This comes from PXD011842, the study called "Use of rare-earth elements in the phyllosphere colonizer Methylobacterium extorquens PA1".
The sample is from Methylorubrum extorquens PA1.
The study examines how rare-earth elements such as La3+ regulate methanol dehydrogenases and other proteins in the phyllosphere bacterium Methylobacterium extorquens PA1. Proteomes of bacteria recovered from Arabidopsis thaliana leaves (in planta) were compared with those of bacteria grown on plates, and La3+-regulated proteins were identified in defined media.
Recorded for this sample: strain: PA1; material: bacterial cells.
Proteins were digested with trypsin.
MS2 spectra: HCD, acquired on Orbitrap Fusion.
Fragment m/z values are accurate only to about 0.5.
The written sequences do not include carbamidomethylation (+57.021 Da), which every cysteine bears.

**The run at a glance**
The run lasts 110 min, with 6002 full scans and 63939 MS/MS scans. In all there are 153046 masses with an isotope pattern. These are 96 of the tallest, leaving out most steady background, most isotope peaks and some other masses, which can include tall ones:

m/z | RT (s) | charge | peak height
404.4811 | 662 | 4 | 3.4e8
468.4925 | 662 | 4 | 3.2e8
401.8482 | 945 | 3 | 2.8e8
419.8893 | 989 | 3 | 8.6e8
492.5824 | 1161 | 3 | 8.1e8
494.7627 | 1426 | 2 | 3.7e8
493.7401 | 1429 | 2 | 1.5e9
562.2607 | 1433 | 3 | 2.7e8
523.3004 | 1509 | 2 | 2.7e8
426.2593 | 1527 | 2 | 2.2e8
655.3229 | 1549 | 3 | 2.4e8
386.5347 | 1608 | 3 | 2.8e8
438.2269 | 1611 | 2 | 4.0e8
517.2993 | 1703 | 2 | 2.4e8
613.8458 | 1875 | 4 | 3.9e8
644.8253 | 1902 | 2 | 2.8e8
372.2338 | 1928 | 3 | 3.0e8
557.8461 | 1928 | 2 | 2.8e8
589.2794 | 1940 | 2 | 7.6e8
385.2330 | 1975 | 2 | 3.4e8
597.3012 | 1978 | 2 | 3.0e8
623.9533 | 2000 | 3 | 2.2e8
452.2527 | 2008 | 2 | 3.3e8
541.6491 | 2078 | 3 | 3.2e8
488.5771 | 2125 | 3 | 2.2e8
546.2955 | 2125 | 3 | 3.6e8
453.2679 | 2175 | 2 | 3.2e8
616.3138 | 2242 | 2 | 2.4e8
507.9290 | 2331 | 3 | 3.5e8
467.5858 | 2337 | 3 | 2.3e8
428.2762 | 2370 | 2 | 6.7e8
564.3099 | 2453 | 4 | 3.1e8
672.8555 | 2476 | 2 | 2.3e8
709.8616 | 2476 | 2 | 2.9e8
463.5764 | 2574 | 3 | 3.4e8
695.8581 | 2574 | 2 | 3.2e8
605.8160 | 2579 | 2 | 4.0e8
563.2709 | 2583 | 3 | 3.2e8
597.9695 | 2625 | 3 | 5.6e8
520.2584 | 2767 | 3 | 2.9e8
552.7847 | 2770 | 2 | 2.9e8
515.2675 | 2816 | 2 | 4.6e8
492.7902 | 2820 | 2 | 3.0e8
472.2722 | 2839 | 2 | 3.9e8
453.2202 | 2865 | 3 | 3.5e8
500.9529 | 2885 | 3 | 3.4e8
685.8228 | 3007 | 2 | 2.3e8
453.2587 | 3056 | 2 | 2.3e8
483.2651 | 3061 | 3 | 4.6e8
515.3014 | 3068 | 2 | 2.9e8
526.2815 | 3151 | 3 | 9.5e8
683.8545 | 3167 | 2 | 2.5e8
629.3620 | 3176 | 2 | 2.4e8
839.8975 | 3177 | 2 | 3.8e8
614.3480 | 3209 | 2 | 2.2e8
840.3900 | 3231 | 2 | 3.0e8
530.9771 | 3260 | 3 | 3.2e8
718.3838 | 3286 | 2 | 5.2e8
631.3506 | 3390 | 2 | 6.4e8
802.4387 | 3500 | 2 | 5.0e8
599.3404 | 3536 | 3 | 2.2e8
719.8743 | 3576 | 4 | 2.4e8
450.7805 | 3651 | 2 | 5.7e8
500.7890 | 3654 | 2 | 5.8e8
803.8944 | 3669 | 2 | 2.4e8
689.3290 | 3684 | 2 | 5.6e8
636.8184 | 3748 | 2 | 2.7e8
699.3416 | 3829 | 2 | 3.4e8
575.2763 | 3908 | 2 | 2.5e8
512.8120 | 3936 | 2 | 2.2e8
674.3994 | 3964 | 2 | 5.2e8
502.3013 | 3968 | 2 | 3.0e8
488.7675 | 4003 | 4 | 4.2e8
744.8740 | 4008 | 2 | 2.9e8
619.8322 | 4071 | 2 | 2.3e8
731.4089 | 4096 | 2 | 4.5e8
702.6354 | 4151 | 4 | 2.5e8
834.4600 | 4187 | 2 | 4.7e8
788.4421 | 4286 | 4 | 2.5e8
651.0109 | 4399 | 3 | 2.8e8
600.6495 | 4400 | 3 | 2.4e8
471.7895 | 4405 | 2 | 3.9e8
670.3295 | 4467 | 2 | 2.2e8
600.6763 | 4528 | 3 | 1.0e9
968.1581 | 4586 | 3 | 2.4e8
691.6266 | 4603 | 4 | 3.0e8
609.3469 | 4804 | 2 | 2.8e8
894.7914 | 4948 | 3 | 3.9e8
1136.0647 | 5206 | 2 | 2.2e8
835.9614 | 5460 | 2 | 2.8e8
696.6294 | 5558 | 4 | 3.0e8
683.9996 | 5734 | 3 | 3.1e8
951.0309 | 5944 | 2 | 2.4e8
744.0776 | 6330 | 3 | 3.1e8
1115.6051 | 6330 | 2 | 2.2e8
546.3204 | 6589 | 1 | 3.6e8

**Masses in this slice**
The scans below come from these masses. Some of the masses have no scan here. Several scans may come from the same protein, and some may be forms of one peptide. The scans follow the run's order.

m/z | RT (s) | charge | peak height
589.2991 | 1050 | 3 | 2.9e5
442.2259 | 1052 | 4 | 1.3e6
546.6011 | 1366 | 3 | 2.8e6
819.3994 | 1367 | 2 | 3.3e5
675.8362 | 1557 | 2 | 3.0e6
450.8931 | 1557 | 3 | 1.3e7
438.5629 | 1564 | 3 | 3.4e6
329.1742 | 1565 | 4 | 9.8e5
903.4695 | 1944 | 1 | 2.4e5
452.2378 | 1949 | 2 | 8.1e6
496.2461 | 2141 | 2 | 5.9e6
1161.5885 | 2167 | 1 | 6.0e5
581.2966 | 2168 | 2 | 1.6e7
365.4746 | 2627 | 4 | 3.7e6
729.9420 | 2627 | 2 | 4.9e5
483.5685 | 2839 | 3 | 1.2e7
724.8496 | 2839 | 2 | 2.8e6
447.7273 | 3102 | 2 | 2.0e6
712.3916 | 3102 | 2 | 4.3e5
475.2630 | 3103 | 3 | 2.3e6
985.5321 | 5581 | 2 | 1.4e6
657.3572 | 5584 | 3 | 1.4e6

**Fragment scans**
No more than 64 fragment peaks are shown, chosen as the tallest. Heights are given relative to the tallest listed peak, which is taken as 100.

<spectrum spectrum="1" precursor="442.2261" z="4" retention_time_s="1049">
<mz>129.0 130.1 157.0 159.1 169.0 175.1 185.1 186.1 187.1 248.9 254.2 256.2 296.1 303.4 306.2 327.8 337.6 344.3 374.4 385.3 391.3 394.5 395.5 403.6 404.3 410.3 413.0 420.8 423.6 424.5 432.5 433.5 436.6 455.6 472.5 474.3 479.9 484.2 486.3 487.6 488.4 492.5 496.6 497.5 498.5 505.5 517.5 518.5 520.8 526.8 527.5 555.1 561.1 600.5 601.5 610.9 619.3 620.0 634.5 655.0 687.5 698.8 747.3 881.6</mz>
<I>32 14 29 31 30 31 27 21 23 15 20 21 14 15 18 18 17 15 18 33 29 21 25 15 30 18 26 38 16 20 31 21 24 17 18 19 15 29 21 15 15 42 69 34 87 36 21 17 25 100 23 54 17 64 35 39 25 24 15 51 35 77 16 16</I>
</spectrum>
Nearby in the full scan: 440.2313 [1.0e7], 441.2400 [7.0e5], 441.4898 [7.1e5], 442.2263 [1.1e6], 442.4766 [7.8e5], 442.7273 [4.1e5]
Ion assignments: 159.1 -> a2; 187.1 -> b2; 303.4 -> y2; 413.0 -> y7^2+; 432.5 -> y3; 486.3 -> y4-NH3; 498.5 -> y14^3+; 505.5 -> y9^2+; 555.1 -> y10^2+; 600.5 -> y5; 619.3 -> y11^2+; 655.0 -> y12^2+; 687.5 -> y6; 698.8 -> y13^2+; 747.3 -> y14^2+; 881.6 -> y8
Peptide: VSSPSAEVQGHSPAERK
Conf.: 0.99
Not ruled out: none close
From: DUF971 domain-containing protein (KEC54_14940, A0AAX3WR47, Methylorubrum extorquens)

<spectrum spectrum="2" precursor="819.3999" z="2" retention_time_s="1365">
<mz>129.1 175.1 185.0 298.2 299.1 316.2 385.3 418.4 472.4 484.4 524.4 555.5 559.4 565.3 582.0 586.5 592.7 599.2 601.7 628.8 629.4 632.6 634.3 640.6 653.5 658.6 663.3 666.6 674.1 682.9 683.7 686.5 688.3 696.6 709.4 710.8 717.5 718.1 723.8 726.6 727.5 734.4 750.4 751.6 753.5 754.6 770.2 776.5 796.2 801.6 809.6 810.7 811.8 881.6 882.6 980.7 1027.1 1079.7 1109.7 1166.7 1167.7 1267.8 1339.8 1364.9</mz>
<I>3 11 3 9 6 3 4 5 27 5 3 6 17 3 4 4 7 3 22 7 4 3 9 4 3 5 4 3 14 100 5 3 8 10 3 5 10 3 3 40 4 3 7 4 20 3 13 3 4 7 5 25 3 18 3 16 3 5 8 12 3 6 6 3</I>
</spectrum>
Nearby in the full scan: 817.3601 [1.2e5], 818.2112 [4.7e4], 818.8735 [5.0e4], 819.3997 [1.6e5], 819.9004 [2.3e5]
Against scan 1, this peptide measures about 128.09 Da lighter. Moved by the same mass, divided by the ion's charge: scan 1's y2 to 175.1 (y1 here), y5 to 472.4 (y4 here), y6 to 559.4 (y5 here), y8 to 753.5 (y7 here), y11^2+ to 555.5 (y10^2+ here).
Ion assignments: 175.1 -> y1; 472.4 -> y4; 555.5 -> y10^2+; 559.4 -> y5; 634.3 -> y12^2+; 640.6 -> b7-H2O; 658.6 -> b7; 674.1 -> y13-H2O^2+; 682.9 -> y13^2+; 696.6 -> y6; 717.5 -> y14-H2O^2+; 726.6 -> y14^2+; 753.5 -> y7; 754.6 -> y7 isotope; 770.2 -> y15^2+; 810.7 -> precursor-H2O^2+; 881.6 -> y8; 882.6 -> y8 isotope; 980.7 -> y9; 1079.7 -> b11; 1109.7 -> y10; 1166.7 -> b12; 1167.7 -> b12 isotope; 1267.8 -> y12; 1364.9 -> y13
Peptide: VSSPSAEVQGHSPAER
Conf.: 0.99
Not ruled out: none close
From: DUF971 domain-containing protein (KEC54_14940, A0AAX3WR47, Methylorubrum extorquens)

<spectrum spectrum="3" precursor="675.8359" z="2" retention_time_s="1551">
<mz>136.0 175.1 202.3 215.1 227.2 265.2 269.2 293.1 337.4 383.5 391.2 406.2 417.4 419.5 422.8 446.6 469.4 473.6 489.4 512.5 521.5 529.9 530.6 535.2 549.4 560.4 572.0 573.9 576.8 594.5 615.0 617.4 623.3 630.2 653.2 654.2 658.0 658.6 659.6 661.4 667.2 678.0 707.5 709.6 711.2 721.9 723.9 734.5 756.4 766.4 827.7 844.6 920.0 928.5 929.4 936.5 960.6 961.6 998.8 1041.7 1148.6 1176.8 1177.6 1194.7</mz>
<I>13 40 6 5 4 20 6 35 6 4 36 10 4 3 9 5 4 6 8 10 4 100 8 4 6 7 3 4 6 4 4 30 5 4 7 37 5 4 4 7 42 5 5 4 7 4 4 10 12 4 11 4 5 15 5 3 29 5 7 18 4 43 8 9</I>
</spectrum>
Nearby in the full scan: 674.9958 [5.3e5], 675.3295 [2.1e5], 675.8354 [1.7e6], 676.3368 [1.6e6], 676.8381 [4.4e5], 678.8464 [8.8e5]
Ion assignments: 175.1 -> y1; 265.2 -> a2; 293.1 -> b2; 391.2 -> y3; 406.2 -> b3; 422.8 -> y7^2+; 489.4 -> b4-H2O; 529.9 -> y9^2+; 560.4 -> b5-H2O; 594.5 -> y10^2+; 617.4 -> y5; 667.2 -> precursor-H2O^2+; 734.5 -> b6; 756.4 -> y6-NH3; 844.6 -> y7; 928.5 -> y8-NH3; 929.4 -> y8-NH3 isotope; 960.6 -> b8; 961.6 -> b8 isotope; 1041.7 -> y9-NH3; 1148.6 -> a10; 1176.8 -> b10; 1177.6 -> b10 isotope
Peptide: YELTARPESER
Conf.: 0.99
Not ruled out: none close
From: Putative glutathione S-transferase (TK0001_2255, A0A2N9ANB3, Methylorubrum extorquens)

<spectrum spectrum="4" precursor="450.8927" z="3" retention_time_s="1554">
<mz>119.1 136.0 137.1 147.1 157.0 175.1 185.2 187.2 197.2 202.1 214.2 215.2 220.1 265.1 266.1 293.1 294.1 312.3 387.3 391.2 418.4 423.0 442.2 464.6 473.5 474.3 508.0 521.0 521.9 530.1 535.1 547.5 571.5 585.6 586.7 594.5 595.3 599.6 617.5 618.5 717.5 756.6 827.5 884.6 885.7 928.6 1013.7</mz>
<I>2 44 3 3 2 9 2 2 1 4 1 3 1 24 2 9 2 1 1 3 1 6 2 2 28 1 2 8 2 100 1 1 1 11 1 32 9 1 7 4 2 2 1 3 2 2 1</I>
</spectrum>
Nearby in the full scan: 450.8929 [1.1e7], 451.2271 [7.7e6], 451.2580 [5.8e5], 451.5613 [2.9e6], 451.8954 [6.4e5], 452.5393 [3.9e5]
The same neutral mass as scan 3, in a different charge state and at about the same time. Shared peaks include scan 3's b2, y1, y3, y5, y7^2+, y9^2+ and y10^2+.
Ion assignments: 136.0 -> imm(Y); 147.1 -> b2^2+; 175.1 -> y1; 265.1 -> a2; 293.1 -> b2; 391.2 -> y3; 423.0 -> y7^2+; 473.5 -> y8^2+; 521.0 -> y9-H2O^2+; 530.1 -> y9^2+; 585.6 -> y10-H2O^2+ or y10-NH3^2+; 594.5 -> y10^2+; 617.5 -> y5; 618.5 -> y5 isotope; 717.5 -> b6-NH3
Peptide: YELTARPESER
Conf.: 0.99
Not ruled out: none close
From: Putative glutathione S-transferase (TK0001_2255, A0A2N9ANB3, Methylorubrum extorquens)

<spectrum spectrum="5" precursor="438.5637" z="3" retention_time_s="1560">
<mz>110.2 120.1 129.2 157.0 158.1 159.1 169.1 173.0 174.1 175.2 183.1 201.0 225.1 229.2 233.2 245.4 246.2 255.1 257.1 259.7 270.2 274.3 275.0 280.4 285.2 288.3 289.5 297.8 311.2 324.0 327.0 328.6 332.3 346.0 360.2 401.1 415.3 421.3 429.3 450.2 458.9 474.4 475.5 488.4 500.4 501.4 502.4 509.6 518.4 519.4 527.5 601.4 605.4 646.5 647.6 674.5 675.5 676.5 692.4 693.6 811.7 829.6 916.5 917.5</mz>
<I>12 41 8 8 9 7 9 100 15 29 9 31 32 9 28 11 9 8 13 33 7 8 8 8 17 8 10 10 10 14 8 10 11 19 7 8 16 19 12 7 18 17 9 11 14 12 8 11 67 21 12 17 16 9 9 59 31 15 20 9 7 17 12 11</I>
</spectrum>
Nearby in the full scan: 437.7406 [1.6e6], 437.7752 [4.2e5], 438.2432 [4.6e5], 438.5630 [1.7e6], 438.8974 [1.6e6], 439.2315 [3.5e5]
Ion assignments: 110.2 -> imm(H); 120.1 -> imm(F); 175.2 -> y1; 233.2 -> a2; 259.7 -> y4^2+; 274.3 -> y2; 401.1 -> y10^3+; 415.3 -> y7^2+; 421.3 -> y3; 458.9 -> y8^2+; 500.4 -> y4-H2O; 518.4 -> y4; 519.4 -> y4 isotope; 527.5 -> y9^2+; 605.4 -> y5; 692.4 -> y6; 829.6 -> y7; 916.5 -> y8
Peptide: LFHSHSSPFVR
Conf.: 0.99
Not ruled out: none close
From: Putative glutathione S-transferase (TK0001_2255, A0A2N9ANB3, Methylorubrum extorquens)

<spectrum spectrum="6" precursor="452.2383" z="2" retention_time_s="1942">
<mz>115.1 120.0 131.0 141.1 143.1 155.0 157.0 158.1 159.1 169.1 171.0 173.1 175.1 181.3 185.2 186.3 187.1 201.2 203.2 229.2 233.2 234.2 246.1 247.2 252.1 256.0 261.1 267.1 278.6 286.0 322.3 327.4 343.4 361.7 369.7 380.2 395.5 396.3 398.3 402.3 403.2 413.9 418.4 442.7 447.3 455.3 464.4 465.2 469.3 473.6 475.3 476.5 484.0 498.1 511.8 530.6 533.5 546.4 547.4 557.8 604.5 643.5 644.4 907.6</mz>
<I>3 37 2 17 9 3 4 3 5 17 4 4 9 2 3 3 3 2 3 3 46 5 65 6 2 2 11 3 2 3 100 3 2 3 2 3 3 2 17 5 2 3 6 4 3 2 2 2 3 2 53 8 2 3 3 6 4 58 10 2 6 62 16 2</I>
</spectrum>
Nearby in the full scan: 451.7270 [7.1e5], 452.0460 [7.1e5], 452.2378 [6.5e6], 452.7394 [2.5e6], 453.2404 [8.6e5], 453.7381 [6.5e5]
Ion assignments: 120.0 -> imm(F); 175.1 -> y1; 233.2 -> a2; 246.1 -> y2; 261.1 -> b2; 322.3 -> y7^2+; 475.3 -> y5; 476.5 -> y5 isotope; 546.4 -> y6; 547.4 -> y6 isotope; 643.5 -> y7; 644.4 -> y7 isotope
Peptide: LFPAGGDAR
Conf.: 0.99
Not ruled out: none close
From: Putative glutathione S-transferase (TK0001_2255, A0A2N9ANB3, Methylorubrum extorquens)

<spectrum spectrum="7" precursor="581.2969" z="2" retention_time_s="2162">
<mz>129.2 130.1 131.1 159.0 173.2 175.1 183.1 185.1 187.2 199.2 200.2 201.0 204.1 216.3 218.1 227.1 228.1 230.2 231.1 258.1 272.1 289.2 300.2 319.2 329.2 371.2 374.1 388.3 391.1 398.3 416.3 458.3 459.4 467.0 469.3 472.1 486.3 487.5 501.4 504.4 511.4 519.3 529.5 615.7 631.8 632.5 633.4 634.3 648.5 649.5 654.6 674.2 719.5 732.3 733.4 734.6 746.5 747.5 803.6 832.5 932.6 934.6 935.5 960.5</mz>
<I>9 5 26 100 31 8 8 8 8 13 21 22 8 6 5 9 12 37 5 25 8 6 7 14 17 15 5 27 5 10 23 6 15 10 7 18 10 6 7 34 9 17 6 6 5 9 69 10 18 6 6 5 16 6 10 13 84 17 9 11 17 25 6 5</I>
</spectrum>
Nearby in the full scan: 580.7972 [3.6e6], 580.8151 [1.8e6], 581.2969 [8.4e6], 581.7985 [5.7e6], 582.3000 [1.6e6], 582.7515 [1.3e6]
Ion assignments: 129.2 -> y1-H2O; 131.1 -> a2; 200.2 -> y2-H2O; 218.1 -> y2; 230.2 -> b3; 319.2 -> y3; 388.3 -> a4; 398.3 -> b4-H2O; 416.3 -> b4; 467.0 -> y8^2+; 486.3 -> y5-H2O; 501.4 -> a5; 504.4 -> y5; 511.4 -> b5-H2O; 633.4 -> y6; 634.3 -> y6 isotope; 746.5 -> y7; 747.5 -> y7 isotope; 932.6 -> y8
Peptide: SAAWIEGQTAK
Conf.: 0.99
Not ruled out: none close
From: Putative glutathione S-transferase (TK0001_2255, A0A2N9ANB3, Methylorubrum extorquens)

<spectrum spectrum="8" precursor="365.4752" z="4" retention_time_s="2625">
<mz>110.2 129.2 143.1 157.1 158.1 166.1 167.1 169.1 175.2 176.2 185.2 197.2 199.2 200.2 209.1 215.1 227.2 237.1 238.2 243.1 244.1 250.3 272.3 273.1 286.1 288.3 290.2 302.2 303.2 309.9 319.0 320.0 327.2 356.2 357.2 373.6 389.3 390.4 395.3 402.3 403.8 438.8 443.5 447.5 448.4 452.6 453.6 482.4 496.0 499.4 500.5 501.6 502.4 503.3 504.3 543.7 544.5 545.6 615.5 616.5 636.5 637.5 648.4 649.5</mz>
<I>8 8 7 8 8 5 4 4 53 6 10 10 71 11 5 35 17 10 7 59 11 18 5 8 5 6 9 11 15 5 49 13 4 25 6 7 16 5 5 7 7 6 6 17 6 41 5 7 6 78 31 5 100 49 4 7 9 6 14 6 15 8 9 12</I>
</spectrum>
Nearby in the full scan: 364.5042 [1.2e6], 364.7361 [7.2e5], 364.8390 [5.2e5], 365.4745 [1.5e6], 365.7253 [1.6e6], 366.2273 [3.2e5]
Ion assignments: 110.2 -> imm(H); 157.1 -> y1-H2O; 158.1 -> y1-NH3; 175.2 -> y1; 215.1 -> a2; 243.1 -> b2; 250.3 -> y4^2+; 303.2 -> y2; 319.0 -> y5^2+; 327.2 -> b6^2+; 356.2 -> b3; 357.2 -> b3 isotope; 402.3 -> y3; 447.5 -> y8^2+; 482.4 -> y4-NH3; 499.4 -> y4; 500.5 -> y4 isotope; 636.5 -> y5
Peptide: LELLPSAVHPVKR
Conf.: 0.99
Not ruled out: none close
From: Putative glutathione S-transferase (TK0001_2255, A0A2N9ANB3, Methylorubrum extorquens)

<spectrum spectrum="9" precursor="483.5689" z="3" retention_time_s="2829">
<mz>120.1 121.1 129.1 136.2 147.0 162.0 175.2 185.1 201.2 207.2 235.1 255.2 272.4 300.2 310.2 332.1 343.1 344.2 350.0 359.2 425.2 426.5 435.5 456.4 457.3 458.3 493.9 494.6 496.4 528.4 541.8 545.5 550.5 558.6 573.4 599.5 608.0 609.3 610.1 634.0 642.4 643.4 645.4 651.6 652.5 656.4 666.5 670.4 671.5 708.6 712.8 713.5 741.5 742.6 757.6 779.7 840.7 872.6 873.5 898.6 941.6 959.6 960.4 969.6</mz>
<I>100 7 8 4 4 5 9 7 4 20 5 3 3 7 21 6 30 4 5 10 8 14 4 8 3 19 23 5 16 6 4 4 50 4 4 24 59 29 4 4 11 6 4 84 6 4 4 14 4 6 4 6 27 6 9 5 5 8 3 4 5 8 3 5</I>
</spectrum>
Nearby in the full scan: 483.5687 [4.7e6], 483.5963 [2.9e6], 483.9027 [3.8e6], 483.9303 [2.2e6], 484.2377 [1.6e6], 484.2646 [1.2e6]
Ion assignments: 120.1 -> imm(F); 175.2 -> y1; 207.2 -> a2; 235.1 -> b2; 255.2 -> y2-NH3; 272.4 -> y2; 332.1 -> b3-H2O; 343.1 -> y3; 458.3 -> y4 or y7^2+; 493.9 -> y8^2+; 496.4 -> b8^2+; 550.5 -> y9^2+; 573.4 -> y5; 608.0 -> y10^2+; 642.4 -> y11-H2O^2+; 651.6 -> y11^2+
Peptide: FSDIAWRDDAPR
Conf.: 0.99
Not ruled out: none close
From: Putative glutathione S-transferase (TK0001_2255, A0A2N9ANB3, Methylorubrum extorquens)

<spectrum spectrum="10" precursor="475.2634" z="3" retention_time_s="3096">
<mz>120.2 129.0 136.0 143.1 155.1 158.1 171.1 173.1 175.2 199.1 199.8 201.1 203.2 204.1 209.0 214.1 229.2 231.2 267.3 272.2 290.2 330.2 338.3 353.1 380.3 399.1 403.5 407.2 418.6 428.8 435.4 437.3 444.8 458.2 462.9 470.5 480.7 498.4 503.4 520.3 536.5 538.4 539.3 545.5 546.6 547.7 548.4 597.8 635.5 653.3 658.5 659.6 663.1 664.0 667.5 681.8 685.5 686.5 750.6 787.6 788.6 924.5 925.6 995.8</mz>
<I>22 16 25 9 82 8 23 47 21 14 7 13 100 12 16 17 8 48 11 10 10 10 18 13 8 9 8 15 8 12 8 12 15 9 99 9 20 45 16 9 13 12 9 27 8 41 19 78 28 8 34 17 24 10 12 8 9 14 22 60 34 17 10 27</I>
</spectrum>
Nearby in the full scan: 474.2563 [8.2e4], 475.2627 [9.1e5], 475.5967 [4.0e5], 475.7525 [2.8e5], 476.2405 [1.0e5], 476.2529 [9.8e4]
Ion assignments: 175.2 -> y1; 203.2 -> a2; 231.2 -> b2; 330.2 -> b3; 462.9 -> y8^2+; 498.4 -> y9^2+; 545.5 -> y5; 546.6 -> y5 isotope; 547.7 -> y10^2+; 597.8 -> y11^2+; 658.5 -> y6; 659.6 -> y6 isotope; 663.1 -> y12^2+; 787.6 -> y7; 788.6 -> y7 isotope; 924.5 -> y8; 925.6 -> y8 isotope; 995.8 -> y9
Peptide: VMVVAHELGLAER
Conf.: 0.99
Not ruled out: none close
From: Putative glutathione S-transferase (TK0001_2255, A0A2N9ANB3, Methylorubrum extorquens)

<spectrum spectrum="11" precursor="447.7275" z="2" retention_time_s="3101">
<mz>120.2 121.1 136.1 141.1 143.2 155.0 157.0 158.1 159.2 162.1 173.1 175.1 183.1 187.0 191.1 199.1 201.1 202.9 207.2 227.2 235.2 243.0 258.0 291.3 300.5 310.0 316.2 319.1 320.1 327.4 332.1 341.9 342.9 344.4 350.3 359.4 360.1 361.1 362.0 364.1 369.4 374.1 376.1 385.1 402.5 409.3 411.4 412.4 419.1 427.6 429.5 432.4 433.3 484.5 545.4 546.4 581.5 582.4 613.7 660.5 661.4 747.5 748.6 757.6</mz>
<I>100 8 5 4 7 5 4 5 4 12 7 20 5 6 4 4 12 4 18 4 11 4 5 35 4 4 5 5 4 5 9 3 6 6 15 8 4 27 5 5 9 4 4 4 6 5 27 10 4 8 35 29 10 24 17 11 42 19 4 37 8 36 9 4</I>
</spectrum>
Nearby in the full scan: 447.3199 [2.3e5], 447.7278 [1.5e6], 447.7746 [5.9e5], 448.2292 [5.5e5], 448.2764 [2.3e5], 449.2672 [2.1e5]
Ion assignments: 175.1 -> y1; 207.2 -> a2; 235.2 -> b2; 332.1 -> b3-H2O; 350.3 -> b3; 361.1 -> y2; 362.0 -> y2 isotope; 432.4 -> y3; 433.3 -> y3 isotope; 545.4 -> y4; 660.5 -> y5; 661.4 -> y5 isotope; 747.5 -> y6; 748.6 -> y6 isotope
Peptide: FSDIAWR
Conf.: 0.95
Not ruled out: none close
From: Putative glutathione S-transferase (TK0001_2255, A0A2N9ANB3, Methylorubrum extorquens)

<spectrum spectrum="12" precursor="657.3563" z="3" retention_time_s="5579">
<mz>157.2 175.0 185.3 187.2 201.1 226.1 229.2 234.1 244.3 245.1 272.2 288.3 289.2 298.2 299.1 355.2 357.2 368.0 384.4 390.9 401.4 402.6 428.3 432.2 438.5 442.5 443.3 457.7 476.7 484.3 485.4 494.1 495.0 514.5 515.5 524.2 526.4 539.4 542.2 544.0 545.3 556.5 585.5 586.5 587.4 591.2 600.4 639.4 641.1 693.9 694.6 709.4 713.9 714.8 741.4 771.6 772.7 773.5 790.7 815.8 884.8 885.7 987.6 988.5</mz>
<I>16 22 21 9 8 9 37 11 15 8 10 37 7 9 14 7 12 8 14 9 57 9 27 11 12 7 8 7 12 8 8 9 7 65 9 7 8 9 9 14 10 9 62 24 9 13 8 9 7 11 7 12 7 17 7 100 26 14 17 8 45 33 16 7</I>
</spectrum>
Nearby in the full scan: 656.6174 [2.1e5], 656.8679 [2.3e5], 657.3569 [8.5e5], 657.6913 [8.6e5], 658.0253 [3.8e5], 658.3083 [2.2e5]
Ion assignments: 157.2 -> y1-H2O or a2; 185.3 -> b2; 288.3 -> y2; 299.1 -> b3; 384.4 -> y3-NH3; 401.4 -> y3; 428.3 -> b4; 514.5 -> y4; 515.5 -> y4 isotope; 539.4 -> b5-NH3; 544.0 -> b11^2+; 556.5 -> b5; 585.5 -> y5; 586.5 -> y5 isotope; 600.4 -> b12^2+; 771.6 -> y7; 772.7 -> y7 isotope; 884.8 -> y8; 885.7 -> y8 isotope; 987.6 -> b10; 988.5 -> b10 isotope
Peptide: ALNEQSTADGVLDAALLIR
Conf.: 0.99
Not ruled out: none close
From: Putative glutathione S-transferase (TK0001_2255, A0A2N9ANB3, Methylorubrum extorquens)

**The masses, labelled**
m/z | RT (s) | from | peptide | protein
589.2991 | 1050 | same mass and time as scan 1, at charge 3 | VSSPSAEVQGHSPAERK | DUF971 domain-containing protein (A0AAX3WR47)
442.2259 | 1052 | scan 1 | VSSPSAEVQGHSPAERK | DUF971 domain-containing protein (A0AAX3WR47)
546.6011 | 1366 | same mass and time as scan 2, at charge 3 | VSSPSAEVQGHSPAER | DUF971 domain-containing protein (A0AAX3WR47)
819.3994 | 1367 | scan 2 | VSSPSAEVQGHSPAER | DUF971 domain-containing protein (A0AAX3WR47)
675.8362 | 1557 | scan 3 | YELTARPESER | Putative glutathione S-transferase (A0A2N9ANB3)
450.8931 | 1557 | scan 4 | YELTARPESER | Putative glutathione S-transferase (A0A2N9ANB3)
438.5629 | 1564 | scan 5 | LFHSHSSPFVR | Putative glutathione S-transferase (A0A2N9ANB3)
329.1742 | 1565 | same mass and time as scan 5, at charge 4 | LFHSHSSPFVR | Putative glutathione S-transferase (A0A2N9ANB3)
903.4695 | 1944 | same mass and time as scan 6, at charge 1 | LFPAGGDAR | Putative glutathione S-transferase (A0A2N9ANB3)
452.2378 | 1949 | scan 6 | LFPAGGDAR | Putative glutathione S-transferase (A0A2N9ANB3)
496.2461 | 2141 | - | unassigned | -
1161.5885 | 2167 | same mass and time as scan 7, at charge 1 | SAAWIEGQTAK | Putative glutathione S-transferase (A0A2N9ANB3)
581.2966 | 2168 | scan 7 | SAAWIEGQTAK | Putative glutathione S-transferase (A0A2N9ANB3)
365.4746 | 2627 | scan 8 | LELLPSAVHPVKR | Putative glutathione S-transferase (A0A2N9ANB3)
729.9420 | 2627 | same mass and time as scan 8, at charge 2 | LELLPSAVHPVKR | Putative glutathione S-transferase (A0A2N9ANB3)
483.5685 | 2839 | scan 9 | FSDIAWRDDAPR | Putative glutathione S-transferase (A0A2N9ANB3)
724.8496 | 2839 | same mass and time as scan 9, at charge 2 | FSDIAWRDDAPR | Putative glutathione S-transferase (A0A2N9ANB3)
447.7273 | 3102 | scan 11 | FSDIAWR | Putative glutathione S-transferase (A0A2N9ANB3)
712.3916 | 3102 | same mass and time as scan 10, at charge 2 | VMVVAHELGLAER | Putative glutathione S-transferase (A0A2N9ANB3)
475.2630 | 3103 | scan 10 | VMVVAHELGLAER | Putative glutathione S-transferase (A0A2N9ANB3)
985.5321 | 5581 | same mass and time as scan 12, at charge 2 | ALNEQSTADGVLDAALLIR | Putative glutathione S-transferase (A0A2N9ANB3)
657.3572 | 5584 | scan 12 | ALNEQSTADGVLDAALLIR | Putative glutathione S-transferase (A0A2N9ANB3)

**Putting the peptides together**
- Scans 1 and 2: 2 peptides of DUF971 domain-containing protein (KEC54_14940, A0AAX3WR47, Methylorubrum extorquens). These scans cover residues 37-53 of its 142 residues.
- Scans 3, 4, 5, 6, 7, 8, 9, 10, 11 and 12: 9 peptides of Putative glutathione S-transferase (TK0001_2255, A0A2N9ANB3, Methylorubrum extorquens). These scans cover residues 3-13, 15-40, 82-90, 93-133 and 170-181 of its 203 residues.